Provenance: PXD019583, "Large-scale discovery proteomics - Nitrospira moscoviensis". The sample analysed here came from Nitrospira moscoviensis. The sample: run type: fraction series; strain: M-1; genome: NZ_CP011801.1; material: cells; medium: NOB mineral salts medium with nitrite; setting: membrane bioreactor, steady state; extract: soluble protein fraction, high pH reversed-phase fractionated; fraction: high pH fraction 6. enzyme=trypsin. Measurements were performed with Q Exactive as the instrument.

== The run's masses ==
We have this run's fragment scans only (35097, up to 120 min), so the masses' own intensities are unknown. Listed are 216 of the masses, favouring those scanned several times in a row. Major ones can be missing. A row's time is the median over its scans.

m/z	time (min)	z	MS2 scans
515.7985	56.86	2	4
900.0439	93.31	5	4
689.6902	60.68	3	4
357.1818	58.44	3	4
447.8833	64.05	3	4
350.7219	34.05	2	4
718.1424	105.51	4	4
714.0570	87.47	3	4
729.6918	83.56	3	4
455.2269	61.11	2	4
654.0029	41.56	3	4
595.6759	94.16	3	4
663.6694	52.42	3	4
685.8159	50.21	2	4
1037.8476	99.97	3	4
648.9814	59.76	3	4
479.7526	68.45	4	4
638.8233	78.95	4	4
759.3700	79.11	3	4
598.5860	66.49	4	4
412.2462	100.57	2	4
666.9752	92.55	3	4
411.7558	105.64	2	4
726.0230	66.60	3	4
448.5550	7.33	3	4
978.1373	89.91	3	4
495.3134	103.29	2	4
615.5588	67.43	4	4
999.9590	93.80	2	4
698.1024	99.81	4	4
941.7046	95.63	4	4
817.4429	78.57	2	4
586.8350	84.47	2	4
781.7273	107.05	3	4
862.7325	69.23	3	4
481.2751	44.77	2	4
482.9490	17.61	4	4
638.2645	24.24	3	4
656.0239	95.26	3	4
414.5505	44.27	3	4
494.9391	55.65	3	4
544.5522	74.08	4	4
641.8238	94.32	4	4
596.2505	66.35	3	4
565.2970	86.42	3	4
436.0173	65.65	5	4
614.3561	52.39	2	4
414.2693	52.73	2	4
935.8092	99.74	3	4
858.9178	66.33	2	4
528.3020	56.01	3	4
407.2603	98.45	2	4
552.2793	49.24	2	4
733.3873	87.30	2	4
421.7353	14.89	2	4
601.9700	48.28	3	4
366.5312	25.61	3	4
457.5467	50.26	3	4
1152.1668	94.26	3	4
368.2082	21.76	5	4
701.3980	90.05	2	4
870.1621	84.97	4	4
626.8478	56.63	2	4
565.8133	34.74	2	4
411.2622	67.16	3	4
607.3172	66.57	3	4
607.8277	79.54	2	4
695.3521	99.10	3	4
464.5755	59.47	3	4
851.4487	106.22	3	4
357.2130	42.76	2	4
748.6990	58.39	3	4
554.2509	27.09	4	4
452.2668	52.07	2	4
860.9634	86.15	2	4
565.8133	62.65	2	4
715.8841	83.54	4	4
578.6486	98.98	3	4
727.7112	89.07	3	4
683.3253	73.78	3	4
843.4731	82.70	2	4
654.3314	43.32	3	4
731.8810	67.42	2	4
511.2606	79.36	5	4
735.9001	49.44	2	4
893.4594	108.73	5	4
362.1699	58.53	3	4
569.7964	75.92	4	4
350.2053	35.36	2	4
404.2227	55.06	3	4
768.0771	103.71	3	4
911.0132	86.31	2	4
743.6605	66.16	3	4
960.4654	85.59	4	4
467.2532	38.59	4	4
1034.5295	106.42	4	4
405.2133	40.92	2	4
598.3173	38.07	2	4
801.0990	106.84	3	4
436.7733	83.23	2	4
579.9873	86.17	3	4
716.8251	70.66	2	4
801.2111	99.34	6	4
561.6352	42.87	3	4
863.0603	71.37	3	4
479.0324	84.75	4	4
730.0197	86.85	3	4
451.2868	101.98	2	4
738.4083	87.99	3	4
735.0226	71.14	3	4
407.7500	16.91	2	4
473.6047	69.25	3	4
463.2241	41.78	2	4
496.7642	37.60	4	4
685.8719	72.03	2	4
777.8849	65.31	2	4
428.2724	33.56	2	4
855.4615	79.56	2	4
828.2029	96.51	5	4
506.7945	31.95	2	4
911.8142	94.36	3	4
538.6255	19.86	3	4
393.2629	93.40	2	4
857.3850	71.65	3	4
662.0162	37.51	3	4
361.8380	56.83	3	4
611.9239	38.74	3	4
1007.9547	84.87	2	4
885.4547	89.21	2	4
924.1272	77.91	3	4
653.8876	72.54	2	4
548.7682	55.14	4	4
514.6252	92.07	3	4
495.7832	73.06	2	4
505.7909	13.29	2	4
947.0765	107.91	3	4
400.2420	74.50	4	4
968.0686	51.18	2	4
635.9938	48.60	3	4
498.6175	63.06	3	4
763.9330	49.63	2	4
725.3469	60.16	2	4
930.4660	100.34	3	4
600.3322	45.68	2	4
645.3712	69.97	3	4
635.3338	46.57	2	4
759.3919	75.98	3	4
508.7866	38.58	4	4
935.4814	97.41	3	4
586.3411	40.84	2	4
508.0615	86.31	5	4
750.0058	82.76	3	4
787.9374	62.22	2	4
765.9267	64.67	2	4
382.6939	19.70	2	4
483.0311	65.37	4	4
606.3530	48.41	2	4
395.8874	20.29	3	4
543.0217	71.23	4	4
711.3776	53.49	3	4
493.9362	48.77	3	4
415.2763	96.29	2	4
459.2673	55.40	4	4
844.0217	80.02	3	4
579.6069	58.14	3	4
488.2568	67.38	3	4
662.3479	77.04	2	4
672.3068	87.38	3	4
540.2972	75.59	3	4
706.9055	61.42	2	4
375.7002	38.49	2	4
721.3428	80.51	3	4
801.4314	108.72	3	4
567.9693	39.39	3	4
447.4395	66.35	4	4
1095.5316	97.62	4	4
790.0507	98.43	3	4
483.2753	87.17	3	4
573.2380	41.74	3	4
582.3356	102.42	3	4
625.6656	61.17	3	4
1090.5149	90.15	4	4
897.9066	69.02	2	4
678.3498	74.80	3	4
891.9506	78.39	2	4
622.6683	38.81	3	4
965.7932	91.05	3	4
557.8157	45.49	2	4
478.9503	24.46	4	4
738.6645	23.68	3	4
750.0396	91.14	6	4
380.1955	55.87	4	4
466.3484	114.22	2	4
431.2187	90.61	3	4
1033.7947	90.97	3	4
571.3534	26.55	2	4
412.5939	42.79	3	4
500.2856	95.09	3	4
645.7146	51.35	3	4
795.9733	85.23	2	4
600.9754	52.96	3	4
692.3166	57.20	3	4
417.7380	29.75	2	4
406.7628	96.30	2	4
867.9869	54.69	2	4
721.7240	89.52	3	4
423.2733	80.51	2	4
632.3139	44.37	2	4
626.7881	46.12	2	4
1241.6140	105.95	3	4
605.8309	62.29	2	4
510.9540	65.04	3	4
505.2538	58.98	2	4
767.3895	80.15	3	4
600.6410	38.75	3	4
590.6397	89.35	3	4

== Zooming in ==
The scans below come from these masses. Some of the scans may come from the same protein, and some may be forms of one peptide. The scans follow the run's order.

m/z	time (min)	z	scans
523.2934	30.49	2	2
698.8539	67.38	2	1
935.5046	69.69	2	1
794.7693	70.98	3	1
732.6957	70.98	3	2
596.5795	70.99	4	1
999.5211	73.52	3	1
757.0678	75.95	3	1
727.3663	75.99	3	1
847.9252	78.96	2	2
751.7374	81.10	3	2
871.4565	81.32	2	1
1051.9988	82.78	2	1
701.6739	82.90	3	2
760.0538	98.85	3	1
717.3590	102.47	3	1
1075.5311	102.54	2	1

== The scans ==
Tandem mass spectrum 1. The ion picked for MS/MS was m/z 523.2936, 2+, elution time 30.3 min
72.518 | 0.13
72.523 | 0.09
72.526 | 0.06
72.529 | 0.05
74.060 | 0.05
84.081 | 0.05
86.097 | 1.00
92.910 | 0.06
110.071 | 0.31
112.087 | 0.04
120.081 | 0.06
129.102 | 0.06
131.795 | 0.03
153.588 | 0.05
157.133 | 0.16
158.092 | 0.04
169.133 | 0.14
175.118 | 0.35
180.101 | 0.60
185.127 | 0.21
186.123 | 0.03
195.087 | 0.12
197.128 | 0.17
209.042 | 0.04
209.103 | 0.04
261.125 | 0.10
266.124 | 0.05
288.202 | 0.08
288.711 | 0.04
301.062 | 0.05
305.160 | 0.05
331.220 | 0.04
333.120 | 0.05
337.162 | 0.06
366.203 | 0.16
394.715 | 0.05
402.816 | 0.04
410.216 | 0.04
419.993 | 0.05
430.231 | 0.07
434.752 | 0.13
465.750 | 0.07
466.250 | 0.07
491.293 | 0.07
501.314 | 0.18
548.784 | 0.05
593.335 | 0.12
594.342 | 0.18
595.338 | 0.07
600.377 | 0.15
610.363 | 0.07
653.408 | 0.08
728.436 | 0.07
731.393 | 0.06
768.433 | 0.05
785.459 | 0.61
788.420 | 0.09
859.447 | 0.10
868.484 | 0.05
Interpretation: LM(+15.99)GQVNLVR, probability 0.99
Ions assigned: y(1) (175.12); y(4) (501.31); y(5) (600.38); y(6) (728.44); y(7) (785.46); b(2) (261.13); y(1)-NH3 (158.09); y(7)-NH3 (768.43); b(2)-CH4SO (197.13); precursor-CH4SO²⁺ (491.29); internal-M(+15.99)GQ (333.12); Imm-L/I (86.10); Imm-R-NH3 (112.09)

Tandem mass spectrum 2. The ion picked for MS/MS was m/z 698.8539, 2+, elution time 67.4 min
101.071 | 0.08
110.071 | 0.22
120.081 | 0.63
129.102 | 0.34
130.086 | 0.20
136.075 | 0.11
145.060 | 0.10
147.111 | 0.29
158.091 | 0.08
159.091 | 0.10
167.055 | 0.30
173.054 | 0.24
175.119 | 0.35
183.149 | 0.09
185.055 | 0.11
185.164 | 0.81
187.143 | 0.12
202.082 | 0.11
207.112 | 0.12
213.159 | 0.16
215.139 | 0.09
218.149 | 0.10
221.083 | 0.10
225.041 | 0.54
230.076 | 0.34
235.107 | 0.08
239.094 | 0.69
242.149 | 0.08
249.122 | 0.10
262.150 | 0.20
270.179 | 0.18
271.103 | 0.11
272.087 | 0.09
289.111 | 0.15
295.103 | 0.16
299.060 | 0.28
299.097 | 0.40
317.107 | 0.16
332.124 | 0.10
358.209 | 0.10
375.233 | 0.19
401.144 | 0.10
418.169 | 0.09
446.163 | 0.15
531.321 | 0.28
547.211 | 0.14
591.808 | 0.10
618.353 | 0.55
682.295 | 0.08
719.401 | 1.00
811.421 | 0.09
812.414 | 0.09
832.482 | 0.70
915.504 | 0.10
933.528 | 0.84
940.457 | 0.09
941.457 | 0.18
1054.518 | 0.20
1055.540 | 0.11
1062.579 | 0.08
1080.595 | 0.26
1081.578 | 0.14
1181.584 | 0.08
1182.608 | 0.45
Interpretation: DGGSFTLTSGVLSR, probability 0.99
Ions assigned: y(1) (175.12); y(2) (262.15); y(3) (375.23); y(5) (531.32); y(6) (618.35); y(7) (719.40); y(8) (832.48); y(9) (933.53); y(10) (1080.60); b(2) (173.05); b(3) (230.08); b(4) (317.11); y(1)-NH3 (158.09); y(3)-NH3 (358.21); y(10)-H2O (1062.58); b(4)-H2O (299.10); b(5)-H2O (446.16); b(6)-H2O (547.21); a(2) (145.06); a(3) (202.08); a(4) (289.11); internal-VL-CO (185.16); internal-TL-CO (187.14); internal-SF-CO (207.11); internal-VL (213.16); internal-TL (215.14); internal-SF (235.11); internal-FT (249.12); internal-GVL (270.18); Imm-F (120.08)

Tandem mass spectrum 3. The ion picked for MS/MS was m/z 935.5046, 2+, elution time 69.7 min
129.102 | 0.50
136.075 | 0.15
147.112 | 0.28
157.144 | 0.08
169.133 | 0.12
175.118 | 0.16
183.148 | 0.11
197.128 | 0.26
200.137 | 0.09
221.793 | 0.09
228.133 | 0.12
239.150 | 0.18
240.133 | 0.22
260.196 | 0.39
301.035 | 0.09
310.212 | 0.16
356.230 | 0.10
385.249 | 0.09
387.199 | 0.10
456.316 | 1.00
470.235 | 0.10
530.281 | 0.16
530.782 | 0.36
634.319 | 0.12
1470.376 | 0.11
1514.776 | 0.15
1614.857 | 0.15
Interpretation: KQVYDVSGQYFVPVLK, probability 0.90
Ions assigned: y(1) (147.11); y(2) (260.20); y(4) (456.32); y(13) (1514.78); b(3) (356.23); b(5) (634.32); y(1)-H2O (129.10); b(2)-H2O (239.15); b(2)-NH3 (240.13); internal-VP-CO (169.13); internal-VP (197.13); internal-QV-CO (200.14); internal-QV (228.13); internal-PVL (310.21); Imm-Y (136.08)

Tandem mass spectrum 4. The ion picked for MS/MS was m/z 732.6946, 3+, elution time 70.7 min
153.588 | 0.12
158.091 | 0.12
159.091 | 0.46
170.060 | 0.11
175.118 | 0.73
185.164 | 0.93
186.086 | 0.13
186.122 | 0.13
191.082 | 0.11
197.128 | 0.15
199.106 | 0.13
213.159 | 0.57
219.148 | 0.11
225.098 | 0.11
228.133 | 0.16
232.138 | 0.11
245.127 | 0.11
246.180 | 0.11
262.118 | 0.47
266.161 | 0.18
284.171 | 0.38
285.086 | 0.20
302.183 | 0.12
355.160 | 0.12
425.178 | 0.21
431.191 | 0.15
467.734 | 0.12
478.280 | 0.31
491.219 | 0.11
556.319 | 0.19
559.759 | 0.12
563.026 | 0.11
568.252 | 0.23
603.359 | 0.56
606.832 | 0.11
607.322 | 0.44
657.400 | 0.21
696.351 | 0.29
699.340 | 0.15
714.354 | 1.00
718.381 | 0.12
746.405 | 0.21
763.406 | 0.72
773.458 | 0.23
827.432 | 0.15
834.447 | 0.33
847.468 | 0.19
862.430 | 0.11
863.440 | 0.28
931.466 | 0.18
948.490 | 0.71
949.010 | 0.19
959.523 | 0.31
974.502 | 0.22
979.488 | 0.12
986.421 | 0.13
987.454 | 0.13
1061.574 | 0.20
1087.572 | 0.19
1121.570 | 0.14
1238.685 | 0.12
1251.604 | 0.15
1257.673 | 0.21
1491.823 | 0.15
Interpretation: EPMKGSASISM(+15.99)INAGVEGFVR, probability 0.55; or EPM(+15.99)KGSASISMINAGVEGFVR, probability 0.35
Ions assigned for the leading candidate: y(1) (175.12); y(4) (478.28); y(5) (607.32); y(7) (763.41); y(8) (834.45); y(9) (948.49); y(10) (1061.57); y(16)²⁺ (827.43); b(11)²⁺ (568.25); y(1)-NH3 (158.09); y(9)-NH3 (931.47); y(13)-NH3²⁺ (696.35); a(2) (199.11); internal-AGV (228.13)

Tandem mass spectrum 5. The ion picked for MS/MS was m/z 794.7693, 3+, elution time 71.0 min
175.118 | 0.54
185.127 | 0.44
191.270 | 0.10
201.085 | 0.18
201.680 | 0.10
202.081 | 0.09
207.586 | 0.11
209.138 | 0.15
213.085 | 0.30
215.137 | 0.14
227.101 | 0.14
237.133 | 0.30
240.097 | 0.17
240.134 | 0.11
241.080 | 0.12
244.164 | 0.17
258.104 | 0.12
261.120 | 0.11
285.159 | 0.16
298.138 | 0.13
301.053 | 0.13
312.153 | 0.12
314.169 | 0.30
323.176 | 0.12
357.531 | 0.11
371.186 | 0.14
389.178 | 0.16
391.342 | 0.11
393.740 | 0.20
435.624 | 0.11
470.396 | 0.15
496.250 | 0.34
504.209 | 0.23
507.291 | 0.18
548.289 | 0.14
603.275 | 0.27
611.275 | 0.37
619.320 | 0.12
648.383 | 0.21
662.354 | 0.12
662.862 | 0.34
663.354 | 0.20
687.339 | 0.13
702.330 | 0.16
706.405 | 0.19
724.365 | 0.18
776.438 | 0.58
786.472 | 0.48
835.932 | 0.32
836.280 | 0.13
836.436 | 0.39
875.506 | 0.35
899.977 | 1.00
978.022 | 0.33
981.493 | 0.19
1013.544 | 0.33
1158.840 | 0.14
Interpretation: LAELGVPYQDVVVPDVRPMRK as its M+1 isotope, probability 0.90
Ions assigned: y(6) (786.47); y(6)²⁺ (393.74); y(11)²⁺ (648.38); y(15)²⁺ (899.98); y(17)²⁺ (978.02); b(2) (185.13); b(3) (314.17); internal-VPD (312.15); internal-PYQ (389.18); internal-PYQD (504.21); internal-PYQDV (603.28)

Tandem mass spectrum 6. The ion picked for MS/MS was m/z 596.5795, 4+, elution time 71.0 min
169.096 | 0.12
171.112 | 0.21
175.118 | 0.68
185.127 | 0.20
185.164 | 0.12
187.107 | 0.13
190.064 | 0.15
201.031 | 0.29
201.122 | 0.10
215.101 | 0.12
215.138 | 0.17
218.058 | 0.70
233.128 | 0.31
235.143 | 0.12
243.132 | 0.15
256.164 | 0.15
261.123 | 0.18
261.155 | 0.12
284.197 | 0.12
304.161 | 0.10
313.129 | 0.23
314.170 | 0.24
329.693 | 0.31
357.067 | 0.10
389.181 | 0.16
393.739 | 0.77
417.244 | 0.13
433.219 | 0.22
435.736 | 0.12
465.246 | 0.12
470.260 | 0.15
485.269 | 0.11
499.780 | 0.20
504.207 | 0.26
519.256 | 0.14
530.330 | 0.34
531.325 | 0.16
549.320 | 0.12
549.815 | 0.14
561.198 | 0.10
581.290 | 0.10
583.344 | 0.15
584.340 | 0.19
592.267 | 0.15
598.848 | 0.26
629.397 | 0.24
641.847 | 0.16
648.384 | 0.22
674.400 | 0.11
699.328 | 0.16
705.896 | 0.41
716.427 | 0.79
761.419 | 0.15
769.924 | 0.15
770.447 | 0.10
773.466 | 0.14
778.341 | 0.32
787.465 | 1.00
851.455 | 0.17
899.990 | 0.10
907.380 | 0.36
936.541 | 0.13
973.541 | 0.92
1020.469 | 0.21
Interpretation: LAELGVPYQDVVVPDVRPMRK as its M+2 isotope, probability 0.99
Ions assigned: y(6)²⁺ (393.74); y(8)²⁺ (499.78); y(9)²⁺ (549.32); y(10)²⁺ (598.85); y(11)²⁺ (648.38); y(12)²⁺ (705.90); y(13)²⁺ (769.92); y(14)²⁺ (851.46); y(15)²⁺ (899.99); b(2) (185.13); b(3) (314.17); b(6) (583.34); y(13)-NH3²⁺ (761.42); internal-PYQ (389.18); internal-PYQD (504.21)

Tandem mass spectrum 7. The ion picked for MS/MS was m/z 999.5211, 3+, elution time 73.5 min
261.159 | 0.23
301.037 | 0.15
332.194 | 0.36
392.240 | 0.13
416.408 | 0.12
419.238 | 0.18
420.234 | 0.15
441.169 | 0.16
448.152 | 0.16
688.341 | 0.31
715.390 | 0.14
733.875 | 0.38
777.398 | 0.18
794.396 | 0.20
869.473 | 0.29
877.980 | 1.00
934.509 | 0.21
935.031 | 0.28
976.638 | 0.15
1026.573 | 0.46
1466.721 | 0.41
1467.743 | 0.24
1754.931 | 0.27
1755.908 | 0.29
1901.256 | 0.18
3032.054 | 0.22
Interpretation: no reliable match

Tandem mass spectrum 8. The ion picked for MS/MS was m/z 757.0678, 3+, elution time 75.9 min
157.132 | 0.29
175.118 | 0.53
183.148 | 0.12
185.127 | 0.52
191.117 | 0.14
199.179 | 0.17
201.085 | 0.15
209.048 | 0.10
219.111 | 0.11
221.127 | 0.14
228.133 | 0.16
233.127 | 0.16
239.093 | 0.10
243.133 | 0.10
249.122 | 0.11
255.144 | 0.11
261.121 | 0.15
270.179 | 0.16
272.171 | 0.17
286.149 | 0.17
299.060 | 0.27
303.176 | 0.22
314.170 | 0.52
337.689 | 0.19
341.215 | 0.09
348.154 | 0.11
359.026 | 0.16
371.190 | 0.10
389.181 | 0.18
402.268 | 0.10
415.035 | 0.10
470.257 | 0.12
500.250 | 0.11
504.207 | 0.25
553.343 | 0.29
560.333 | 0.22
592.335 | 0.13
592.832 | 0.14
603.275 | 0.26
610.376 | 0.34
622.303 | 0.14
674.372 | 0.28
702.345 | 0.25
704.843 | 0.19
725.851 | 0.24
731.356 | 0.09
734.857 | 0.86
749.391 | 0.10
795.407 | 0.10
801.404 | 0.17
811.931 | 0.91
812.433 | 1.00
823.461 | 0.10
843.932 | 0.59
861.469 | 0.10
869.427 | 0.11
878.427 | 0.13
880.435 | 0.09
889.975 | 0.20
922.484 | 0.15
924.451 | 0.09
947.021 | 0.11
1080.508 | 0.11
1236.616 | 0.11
Interpretation: LAELGVPYQDVVVPDVRPM(+15.99)R, probability 0.90
Ions assigned: y(1) (175.12); y(5) (674.37); y(5)²⁺ (337.69); y(10)²⁺ (592.34); y(13)²⁺ (795.41); y(14)²⁺ (843.93); b(2) (185.13); b(3) (314.17); y(5)-CH4SO (610.38); y(7)-NH3 (869.43); y(10)-CH4SO²⁺ (560.33); y(14)-CH4SO²⁺ (811.93); a(2) (157.13); internal-LGV (270.18); internal-AELG (371.19); internal-PYQ (389.18); internal-PYQD (504.21); internal-PYQDV (603.28); internal-PYQDVV (702.35); y(10)²⁺ M+1 (592.83); y(14)-CH4SO²⁺ M+1 (812.43)

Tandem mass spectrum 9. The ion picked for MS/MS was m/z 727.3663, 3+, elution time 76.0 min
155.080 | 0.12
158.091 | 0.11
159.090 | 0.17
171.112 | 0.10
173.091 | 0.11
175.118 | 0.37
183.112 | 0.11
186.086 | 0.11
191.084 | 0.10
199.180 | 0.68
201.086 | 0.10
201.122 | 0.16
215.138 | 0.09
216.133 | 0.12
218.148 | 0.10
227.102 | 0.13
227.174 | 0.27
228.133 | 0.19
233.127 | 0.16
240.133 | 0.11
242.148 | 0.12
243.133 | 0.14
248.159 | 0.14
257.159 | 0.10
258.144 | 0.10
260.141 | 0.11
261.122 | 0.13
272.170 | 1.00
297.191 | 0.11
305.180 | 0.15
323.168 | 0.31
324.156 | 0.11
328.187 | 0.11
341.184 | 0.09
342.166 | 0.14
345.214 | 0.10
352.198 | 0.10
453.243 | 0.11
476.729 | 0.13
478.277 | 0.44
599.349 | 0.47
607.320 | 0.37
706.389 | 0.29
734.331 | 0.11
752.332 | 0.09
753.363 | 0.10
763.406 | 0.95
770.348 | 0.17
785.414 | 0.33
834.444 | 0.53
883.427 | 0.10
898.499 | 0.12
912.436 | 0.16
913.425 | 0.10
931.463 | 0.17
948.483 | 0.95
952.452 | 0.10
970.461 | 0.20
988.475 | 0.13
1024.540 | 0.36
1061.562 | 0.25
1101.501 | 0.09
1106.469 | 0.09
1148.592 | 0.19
Interpretation: EPMKGSASISMINAGVEGFVR, probability 0.99
Ions assigned: y(1) (175.12); y(4) (478.28); y(5) (607.32); y(6) (706.39); y(7) (763.41); y(8) (834.44); y(9) (948.48); y(10) (1061.56); b(2) (227.10); b(10) (988.48); y(1)-NH3 (158.09); y(2)-NH3 (257.16); y(9)-NH3 (931.46); b(7)-H2O²⁺ (342.17); b(8)-H2O (770.35); b(9)-H2O (883.43); b(10)-H2O (970.46); b(11)-H2O (1101.50); internal-SI-H2O (183.11); internal-NA (186.09); internal-SI (201.12); internal-IN (228.13); internal-MK (260.14)

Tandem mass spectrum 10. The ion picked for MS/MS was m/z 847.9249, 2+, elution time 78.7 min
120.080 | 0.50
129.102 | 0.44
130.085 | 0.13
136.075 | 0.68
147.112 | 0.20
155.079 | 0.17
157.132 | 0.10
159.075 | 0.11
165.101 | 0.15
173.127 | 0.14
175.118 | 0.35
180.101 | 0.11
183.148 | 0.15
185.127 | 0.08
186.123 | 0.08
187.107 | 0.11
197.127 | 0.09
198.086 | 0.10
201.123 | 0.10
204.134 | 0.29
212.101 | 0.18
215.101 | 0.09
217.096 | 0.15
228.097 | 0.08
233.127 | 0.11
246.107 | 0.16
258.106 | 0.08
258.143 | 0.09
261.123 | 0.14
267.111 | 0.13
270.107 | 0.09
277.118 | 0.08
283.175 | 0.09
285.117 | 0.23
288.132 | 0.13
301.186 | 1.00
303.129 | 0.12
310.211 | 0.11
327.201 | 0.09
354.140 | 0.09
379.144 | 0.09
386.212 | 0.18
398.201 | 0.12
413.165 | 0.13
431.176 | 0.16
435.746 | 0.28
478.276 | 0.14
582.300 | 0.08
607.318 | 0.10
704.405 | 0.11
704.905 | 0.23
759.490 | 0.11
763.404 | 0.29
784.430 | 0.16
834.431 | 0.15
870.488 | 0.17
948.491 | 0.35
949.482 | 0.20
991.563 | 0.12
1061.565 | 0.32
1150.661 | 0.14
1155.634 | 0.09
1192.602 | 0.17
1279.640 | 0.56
Compared with scan 9, this peptide measures about 485.24 Da lighter. Shared peaks include scan 9's y(1), y(4), y(5), y(7), y(8), y(9) and y(10).
Interpretation: GSASISMINAGVEGFVR, probability 0.99
Ions assigned: y(1) (175.12); y(4) (478.28); y(5) (607.32); y(7) (763.40); y(8) (834.43); y(9) (948.49); y(10) (1061.57); y(11) (1192.60); y(12) (1279.64); b(4) (303.13); b(3)-H2O (198.09); b(4)-H2O (285.12); b(5)-H2O (398.20); internal-SAS-H2O (228.10); internal-SAS (246.11); Imm-F (120.08)

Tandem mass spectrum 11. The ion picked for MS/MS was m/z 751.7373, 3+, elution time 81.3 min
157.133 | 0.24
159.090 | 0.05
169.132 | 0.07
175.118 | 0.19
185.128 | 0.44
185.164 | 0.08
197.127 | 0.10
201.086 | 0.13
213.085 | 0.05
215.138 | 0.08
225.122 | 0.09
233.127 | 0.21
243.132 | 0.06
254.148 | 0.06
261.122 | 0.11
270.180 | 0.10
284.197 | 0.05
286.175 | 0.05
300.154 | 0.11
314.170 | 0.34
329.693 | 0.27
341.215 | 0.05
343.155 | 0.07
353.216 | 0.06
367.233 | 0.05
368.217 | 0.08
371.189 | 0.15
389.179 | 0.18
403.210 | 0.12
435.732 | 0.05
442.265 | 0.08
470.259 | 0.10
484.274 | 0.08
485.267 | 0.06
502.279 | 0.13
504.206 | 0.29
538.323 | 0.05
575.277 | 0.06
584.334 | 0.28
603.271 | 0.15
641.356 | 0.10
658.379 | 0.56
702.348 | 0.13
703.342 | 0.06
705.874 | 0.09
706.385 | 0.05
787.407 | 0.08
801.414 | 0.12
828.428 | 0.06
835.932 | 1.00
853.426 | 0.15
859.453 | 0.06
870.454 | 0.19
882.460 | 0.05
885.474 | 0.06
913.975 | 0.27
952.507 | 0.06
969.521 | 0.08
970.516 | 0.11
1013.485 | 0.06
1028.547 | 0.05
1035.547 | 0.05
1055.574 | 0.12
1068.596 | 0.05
Compared with scan 8, the neutral mass is about 15.99 Da lighter. Recurring here: that scan's b(2), b(3) and y(1). Shifted by that mass, divided by the ion's charge: that scan's y(5) to 658.38, y(5)²⁺ to 329.69, y(10)²⁺ to 584.33, y(13)²⁺ to 787.41, y(14)²⁺ to 835.93.
Interpretation: LAELGVPYQDVVVPDVRPMR, probability 0.99
Ions assigned: y(1) (175.12); y(3) (403.21); y(5) (658.38); y(5)²⁺ (329.69); y(7) (870.45); y(7)²⁺ (435.73); y(8) (969.52); y(8)²⁺ (485.27); y(9) (1068.60); y(10)²⁺ (584.33); y(12)²⁺ (705.87); y(13)²⁺ (787.41); y(14)²⁺ (835.93); y(15)²⁺ (885.47); y(16)²⁺ (913.98); y(17)²⁺ (970.52); b(2) (185.13); b(3) (314.17); b(5) (484.27); y(5)-NH3 (641.36); y(7)-NH3 (853.43); y(8)-NH3 (952.51); a(2) (157.13); a(3) (286.18); internal-VP-CO (169.13); internal-VP (197.13); internal-AE (201.09); internal-PD (213.09); internal-EL-CO (215.14); internal-EL-H2O (225.12); internal-PY-CO (233.13); internal-EL (243.13); internal-GVP (254.15); internal-PY (261.12); internal-LGV (270.18); internal-ELG (300.15); internal-LGVP (367.23); internal-AELG (371.19); internal-PYQ (389.18); internal-PYQD (504.21); internal-PYQDV (603.27)

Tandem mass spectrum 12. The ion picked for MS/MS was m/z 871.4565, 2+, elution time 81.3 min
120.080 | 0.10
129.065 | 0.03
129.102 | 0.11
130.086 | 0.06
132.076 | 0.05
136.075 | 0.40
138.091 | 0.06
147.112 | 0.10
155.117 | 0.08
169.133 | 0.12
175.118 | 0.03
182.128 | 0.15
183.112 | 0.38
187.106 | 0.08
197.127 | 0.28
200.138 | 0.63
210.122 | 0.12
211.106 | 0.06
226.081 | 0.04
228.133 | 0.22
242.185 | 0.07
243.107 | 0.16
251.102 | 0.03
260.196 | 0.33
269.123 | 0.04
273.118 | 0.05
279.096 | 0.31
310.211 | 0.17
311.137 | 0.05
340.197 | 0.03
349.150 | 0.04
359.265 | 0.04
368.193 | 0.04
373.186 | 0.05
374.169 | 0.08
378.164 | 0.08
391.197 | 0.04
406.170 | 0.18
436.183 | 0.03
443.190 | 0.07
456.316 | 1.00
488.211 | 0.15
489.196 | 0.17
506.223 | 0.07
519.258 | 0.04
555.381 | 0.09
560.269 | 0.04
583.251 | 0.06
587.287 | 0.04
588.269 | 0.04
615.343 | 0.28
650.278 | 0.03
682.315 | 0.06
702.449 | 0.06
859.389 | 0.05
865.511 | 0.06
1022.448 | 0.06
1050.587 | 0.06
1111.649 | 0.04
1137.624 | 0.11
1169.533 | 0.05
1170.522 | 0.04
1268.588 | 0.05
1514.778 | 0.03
Against scan 3, this peptide measures about 128.10 Da lighter. Shared peaks include that scan's y(1), y(2), y(4) and y(13). Moved by the same mass: scan 3's b(3) to 228.13 (b(2) here), b(5) to 506.22 (b(4) here).
Interpretation: QVYDVSGQYFVPVLK, probability 0.99
Ions assigned: y(1) (147.11); y(2) (260.20); y(3) (359.27); y(4) (456.32); y(5) (555.38); y(6) (702.45); y(7) (865.51); y(9) (1050.59); y(10) (1137.62); y(13) (1514.78); b(2) (228.13); b(3) (391.20); b(4) (506.22); y(1)-H2O (129.10); y(1)-NH3 (130.09); y(2)-H2O (242.19); b(2)-H2O (210.12); b(2)-NH3 (211.11); b(3)-H2O (373.19); b(3)-NH3 (374.17); b(4)-H2O (488.21); b(4)-NH3 (489.20); b(5)-NH3 (588.27); b(8)-H2O (859.39); b(9)-H2O (1022.45); b(10)-H2O (1169.53); b(11)-H2O (1268.59); a(2) (200.14); internal-VP-CO (169.13); internal-VS (187.11); internal-VP (197.13); internal-YD-CO (251.10); internal-SGQ (273.12); internal-YD (279.10); internal-PVL (310.21); internal-YF (311.14); internal-GQY (349.15); internal-VYD (378.16); internal-SGQY (436.18); Imm-F (120.08); Imm-Y (136.08)

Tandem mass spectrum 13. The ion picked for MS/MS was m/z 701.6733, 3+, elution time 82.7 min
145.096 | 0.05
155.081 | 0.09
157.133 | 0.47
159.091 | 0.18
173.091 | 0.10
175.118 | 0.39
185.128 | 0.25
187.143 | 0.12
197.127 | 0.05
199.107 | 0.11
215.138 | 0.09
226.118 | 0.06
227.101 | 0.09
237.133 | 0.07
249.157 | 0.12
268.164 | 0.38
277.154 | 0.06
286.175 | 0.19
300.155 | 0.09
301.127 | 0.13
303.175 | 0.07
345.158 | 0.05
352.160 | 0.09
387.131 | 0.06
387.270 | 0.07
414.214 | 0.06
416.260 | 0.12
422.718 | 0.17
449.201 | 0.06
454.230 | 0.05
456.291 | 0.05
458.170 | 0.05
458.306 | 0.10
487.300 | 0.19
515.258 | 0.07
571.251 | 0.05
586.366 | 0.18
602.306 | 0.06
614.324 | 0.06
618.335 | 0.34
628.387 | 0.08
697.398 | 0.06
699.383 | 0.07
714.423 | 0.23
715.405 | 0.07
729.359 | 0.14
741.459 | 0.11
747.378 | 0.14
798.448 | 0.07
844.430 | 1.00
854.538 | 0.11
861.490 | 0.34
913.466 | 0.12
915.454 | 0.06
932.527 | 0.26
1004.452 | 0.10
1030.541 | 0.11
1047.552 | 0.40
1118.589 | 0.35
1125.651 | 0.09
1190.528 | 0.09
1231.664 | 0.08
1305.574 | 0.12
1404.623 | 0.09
Interpretation: ALTLYHVDWC(+57.02)PEC(+57.02)ALVR, probability 0.99
Ions assigned: y(1) (175.12); y(3) (387.27); y(4) (458.31); y(5) (618.34); y(6) (747.38); y(7) (844.43); y(7)²⁺ (422.72); y(8) (1004.45); y(9) (1190.53); y(10) (1305.57); y(11) (1404.62); b(2) (185.13); b(3) (286.18); b(6) (699.38); b(7) (798.45); b(8) (913.47); y(6)-H2O (729.36); b(3)-H2O (268.16); a(2) (157.13); internal-LT-CO (187.14); internal-LT-H2O (197.13); internal-PE-CO (199.11); internal-LT (215.14); internal-PE (227.10); internal-HV (237.13); internal-LY-CO (249.16); internal-LY (277.15); internal-YH (301.13); internal-C(+57.02)AL (345.16); internal-HVD (352.16); internal-C(+57.02)PE (387.13); internal-LYH (414.21); internal-PEC(+57.02)A (458.17); internal-TLYH (515.26); internal-PEC(+57.02)AL (571.25); Imm-W (159.09)
Likely co-fragmented peptide: ATLADAFQVALQR, 2+, precursor 702.38. Ions: b(2) (173.09); y(2) (303.18); y(3) (416.26); y(5) (586.37); y(6) (714.42); y(7) (861.49); y(8) (932.53); y(9) (1047.55); y(10) (1118.59)

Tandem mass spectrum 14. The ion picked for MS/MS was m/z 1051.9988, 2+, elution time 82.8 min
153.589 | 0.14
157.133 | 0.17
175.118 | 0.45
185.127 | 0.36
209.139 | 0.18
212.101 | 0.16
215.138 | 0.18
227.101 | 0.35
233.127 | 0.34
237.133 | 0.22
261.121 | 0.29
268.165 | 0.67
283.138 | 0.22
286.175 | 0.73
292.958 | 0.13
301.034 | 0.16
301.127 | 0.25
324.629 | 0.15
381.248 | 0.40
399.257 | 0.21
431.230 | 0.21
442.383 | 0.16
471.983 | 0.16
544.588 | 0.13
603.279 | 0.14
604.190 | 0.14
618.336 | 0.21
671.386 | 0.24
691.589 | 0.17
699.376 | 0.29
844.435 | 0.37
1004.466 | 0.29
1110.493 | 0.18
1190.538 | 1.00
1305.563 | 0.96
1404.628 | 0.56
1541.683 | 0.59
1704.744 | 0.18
The same neutral mass as scan 13, at another charge and at about the same time. Shared peaks include scan 13's b(6), y(1), y(5), y(7), y(8), y(9), y(10) and y(11).
Interpretation: ALTLYHVDWC(+57.02)PEC(+57.02)ALVR, probability 0.90
Ions assigned: y(1) (175.12); y(5) (618.34); y(7) (844.44); y(8) (1004.47); y(9) (1190.54); y(10) (1305.56); y(11) (1404.63); y(12) (1541.68); y(13) (1704.74); b(2) (185.13); b(3) (286.18); b(4) (399.26); b(6) (699.38); b(3)-H2O (268.17); b(4)-H2O (381.25); a(2) (157.13); a(6) (671.39); internal-HV-CO (209.14); internal-LT (215.14); internal-PE (227.10); internal-HV (237.13); internal-YH (301.13)

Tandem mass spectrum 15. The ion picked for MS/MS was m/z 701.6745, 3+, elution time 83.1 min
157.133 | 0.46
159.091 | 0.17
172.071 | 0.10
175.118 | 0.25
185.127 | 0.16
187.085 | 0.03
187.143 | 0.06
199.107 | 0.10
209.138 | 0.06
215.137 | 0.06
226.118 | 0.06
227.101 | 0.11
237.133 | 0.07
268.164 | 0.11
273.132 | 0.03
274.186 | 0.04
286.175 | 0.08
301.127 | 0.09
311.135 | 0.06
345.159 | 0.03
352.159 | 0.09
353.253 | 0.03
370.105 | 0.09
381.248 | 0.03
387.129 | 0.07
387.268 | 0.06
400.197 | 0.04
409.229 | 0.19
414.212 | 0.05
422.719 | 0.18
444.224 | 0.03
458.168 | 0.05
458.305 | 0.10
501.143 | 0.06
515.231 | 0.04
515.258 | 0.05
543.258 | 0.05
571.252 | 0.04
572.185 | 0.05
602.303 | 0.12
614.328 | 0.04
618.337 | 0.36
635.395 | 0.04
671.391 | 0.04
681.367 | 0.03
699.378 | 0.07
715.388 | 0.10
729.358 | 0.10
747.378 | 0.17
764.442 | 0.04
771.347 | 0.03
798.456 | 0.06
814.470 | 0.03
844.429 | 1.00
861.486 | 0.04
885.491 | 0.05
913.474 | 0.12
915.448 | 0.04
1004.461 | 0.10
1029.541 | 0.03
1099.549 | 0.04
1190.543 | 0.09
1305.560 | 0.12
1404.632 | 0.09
Same precursor as scan 13 and at about the same time. Shared peaks include that scan's y(5), y(6), y(7), y(7)²⁺, y(8), y(9), y(10) and y(11).
Interpretation: ALTLYHVDWC(+57.02)PEC(+57.02)ALVR, probability 0.99
Ions assigned: y(1) (175.12); y(2) (274.19); y(3) (387.27); y(4) (458.31); y(5) (618.34); y(6) (747.38); y(7) (844.43); y(7)²⁺ (422.72); y(8) (1004.46); y(9) (1190.54); y(10) (1305.56); y(11) (1404.63); y(12)²⁺ (771.35); b(2) (185.13); b(3) (286.18); b(6) (699.38); b(8) (913.47); b(9) (1099.55); b(3)-H2O (268.16); b(4)-H2O (381.25); b(6)-H2O (681.37); a(2) (157.13); internal-LT-CO (187.14); internal-PE-CO (199.11); internal-HV-CO (209.14); internal-LT (215.14); internal-PE (227.10); internal-HV (237.13); internal-YH-CO (273.13); internal-YH (301.13); internal-C(+57.02)AL (345.16); internal-HVD (352.16); internal-C(+57.02)PE (387.13); internal-YHV (400.20); internal-LYH (414.21); internal-C(+57.02)ALV (444.22); internal-PEC(+57.02)A (458.17); internal-TLYH (515.26); internal-PEC(+57.02)AL (571.25); Imm-W (159.09)

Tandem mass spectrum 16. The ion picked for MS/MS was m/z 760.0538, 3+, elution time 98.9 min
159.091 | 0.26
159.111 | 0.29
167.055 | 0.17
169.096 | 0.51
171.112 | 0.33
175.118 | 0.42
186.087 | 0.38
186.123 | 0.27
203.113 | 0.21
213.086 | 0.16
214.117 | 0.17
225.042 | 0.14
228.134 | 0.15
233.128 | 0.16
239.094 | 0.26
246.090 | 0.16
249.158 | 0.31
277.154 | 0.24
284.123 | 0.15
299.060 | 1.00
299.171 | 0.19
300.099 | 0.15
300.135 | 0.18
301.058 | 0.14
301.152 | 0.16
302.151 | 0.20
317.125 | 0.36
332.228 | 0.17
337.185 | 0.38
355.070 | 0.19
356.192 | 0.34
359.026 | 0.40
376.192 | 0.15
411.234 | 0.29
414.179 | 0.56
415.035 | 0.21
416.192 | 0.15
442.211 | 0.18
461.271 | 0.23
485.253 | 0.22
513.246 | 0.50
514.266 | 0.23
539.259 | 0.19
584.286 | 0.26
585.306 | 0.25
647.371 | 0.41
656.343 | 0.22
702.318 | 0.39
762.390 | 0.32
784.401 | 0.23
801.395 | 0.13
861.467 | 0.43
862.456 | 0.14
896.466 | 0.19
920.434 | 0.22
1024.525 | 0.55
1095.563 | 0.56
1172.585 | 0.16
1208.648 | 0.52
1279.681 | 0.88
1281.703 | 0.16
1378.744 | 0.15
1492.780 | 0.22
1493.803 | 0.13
Interpretation: GIQGMPAMNVALAYVDSVEGKK, probability 0.99
Ions assigned: y(3) (332.23); y(4) (461.27); y(6) (647.37); y(7) (762.39); y(8) (861.47); y(9) (1024.53); y(10) (1095.56); y(11) (1208.65); y(12) (1279.68); y(13) (1378.74); y(14) (1492.78); y(17)²⁺ (896.47); b(2) (171.11); b(3) (299.17); b(4) (356.19); b(6) (584.29); internal-MPA (300.14); internal-QGM (317.13); internal-QGMP (414.18); internal-AMNV (416.19); internal-PAMNV (513.25)

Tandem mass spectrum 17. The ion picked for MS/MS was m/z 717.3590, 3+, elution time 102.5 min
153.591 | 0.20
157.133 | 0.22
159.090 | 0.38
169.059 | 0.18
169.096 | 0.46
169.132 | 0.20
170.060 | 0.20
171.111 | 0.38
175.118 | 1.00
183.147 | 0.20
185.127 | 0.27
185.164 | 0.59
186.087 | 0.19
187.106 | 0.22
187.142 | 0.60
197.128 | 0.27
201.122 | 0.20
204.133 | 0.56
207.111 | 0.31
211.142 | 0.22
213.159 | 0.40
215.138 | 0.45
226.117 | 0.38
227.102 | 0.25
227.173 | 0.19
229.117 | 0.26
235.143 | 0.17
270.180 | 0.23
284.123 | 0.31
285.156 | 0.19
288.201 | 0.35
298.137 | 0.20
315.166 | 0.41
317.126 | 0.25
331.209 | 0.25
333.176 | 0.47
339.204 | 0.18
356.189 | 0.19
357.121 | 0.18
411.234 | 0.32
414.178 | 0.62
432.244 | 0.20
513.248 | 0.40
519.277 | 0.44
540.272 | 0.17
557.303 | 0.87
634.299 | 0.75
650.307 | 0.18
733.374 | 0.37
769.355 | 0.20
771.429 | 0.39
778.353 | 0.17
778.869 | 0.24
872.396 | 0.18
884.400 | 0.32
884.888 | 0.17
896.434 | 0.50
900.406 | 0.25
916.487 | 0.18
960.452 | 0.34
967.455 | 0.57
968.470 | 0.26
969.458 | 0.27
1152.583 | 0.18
Against scan 16, this peptide measures about 128.08 Da lighter. The peaks in common include scan 16's b(2) and b(4). Shifted by that mass: that scan's y(6) to 519.28 (y(5) here), y(7) to 634.30 (y(6) here), y(8) to 733.37 (y(7) here), y(9) to 896.43 (y(8) here).
Interpretation: GIQGMPAMNVALAYVDSVEGK, probability 0.99
Ions assigned: y(2) (204.13); y(3) (333.18); y(4) (432.24); y(5) (519.28); y(6) (634.30); y(7) (733.37); y(8) (896.43); y(9) (967.46); b(2) (171.11); b(4) (356.19); b(9) (900.41); y(2)-NH3 (187.11); y(3)-H2O (315.17); internal-NVA (285.16); internal-QGM (317.13); internal-QGMP (414.18); internal-PAMNV (513.25)

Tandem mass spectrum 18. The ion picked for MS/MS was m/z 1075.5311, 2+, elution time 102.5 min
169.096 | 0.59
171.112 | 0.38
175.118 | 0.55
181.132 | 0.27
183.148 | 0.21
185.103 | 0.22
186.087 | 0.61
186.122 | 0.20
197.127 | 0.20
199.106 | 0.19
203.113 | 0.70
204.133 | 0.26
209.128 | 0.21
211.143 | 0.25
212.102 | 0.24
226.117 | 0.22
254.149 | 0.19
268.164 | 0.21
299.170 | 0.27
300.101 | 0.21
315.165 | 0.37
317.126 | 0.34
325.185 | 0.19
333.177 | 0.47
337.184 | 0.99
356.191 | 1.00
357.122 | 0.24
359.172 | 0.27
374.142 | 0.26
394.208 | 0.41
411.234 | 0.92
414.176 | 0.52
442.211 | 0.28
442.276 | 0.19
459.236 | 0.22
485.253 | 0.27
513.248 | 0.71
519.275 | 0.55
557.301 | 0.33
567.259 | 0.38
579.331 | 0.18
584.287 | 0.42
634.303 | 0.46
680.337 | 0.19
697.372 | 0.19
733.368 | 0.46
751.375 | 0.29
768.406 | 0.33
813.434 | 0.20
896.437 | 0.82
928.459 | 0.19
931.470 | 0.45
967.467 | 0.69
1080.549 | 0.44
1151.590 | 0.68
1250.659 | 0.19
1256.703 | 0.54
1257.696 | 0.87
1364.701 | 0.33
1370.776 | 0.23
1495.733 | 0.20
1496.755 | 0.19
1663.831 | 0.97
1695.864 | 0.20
The same neutral mass as scan 17, in a different charge state and at about the same time. Shared peaks include scan 17's b(4), y(2), y(3), y(5), y(6), y(7), y(8) and y(9).
Interpretation: GIQGMPAMNVALAYVDSVEGK, probability 0.99
Ions assigned: y(2) (204.13); y(3) (333.18); y(5) (519.28); y(6) (634.30); y(7) (733.37); y(8) (896.44); y(9) (967.47); y(10) (1080.55); y(11) (1151.59); y(12) (1250.66); y(13) (1364.70); y(14) (1495.73); y(16) (1663.83); b(2) (171.11); b(3) (299.17); b(4) (356.19); b(6) (584.29); y(2)-H2O (186.12); y(3)-H2O (315.17); b(6)-NH3 (567.26); internal-QGM (317.13); internal-QGMP (414.18); internal-PAMNV (513.25)

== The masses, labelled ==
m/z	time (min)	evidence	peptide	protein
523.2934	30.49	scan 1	LM(+15.99)GQVNLVR	Aklaviketone reductase (A0A0K2GCI7)
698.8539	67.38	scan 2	DGGSFTLTSGVLSR	Aklaviketone reductase (A0A0K2GCI7)
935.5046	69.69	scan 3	KQVYDVSGQYFVPVLK	Putative Glutaredoxin (A0A0K2GIN2)
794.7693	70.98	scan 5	LAELGVPYQDVVVPDVRPMRK as its M+1 isotope	Putative Glutaredoxin (A0A0K2GIN2)
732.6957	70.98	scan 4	EPMKGSASISM(+15.99)INAGVEGFVR (site uncertain)	Aklaviketone reductase (A0A0K2GCI7)
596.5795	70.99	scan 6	LAELGVPYQDVVVPDVRPMRK as its M+2 isotope	Putative Glutaredoxin (A0A0K2GIN2)
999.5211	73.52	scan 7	unassigned	-
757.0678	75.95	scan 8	LAELGVPYQDVVVPDVRPM(+15.99)R	Putative Glutaredoxin (A0A0K2GIN2)
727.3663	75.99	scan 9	EPMKGSASISMINAGVEGFVR	Aklaviketone reductase (A0A0K2GCI7)
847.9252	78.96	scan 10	GSASISMINAGVEGFVR	Aklaviketone reductase (A0A0K2GCI7)
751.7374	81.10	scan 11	LAELGVPYQDVVVPDVRPMR	Putative Glutaredoxin (A0A0K2GIN2)
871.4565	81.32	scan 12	QVYDVSGQYFVPVLK	Putative Glutaredoxin (A0A0K2GIN2)
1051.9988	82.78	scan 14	ALTLYHVDWC(+57.02)PEC(+57.02)ALVR	Putative Glutaredoxin (A0A0K2GIN2)
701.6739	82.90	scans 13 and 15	ALTLYHVDWC(+57.02)PEC(+57.02)ALVR	Putative Glutaredoxin (A0A0K2GIN2)
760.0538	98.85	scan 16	GIQGMPAMNVALAYVDSVEGKK	Aklaviketone reductase (A0A0K2GCI7)
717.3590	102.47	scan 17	GIQGMPAMNVALAYVDSVEGK	Aklaviketone reductase (A0A0K2GCI7)
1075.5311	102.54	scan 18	GIQGMPAMNVALAYVDSVEGK	Aklaviketone reductase (A0A0K2GCI7)

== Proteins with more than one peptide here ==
- Scans 1, 2, 4, 9, 10, 16, 17 and 18: 6 peptides of Aklaviketone reductase (NITMOv2_2254, A0A0K2GCI7). These scans cover residues 87-95, 103-137 and 168-189 of its 200 residues.
- Scans 3, 5, 6, 8, 11, 12, 13, 14 and 15: 5 peptides of Putative Glutaredoxin (NITMOv2_4078, A0A0K2GIN2). These scans cover residues 2-18 and 21-56 of its 81 residues.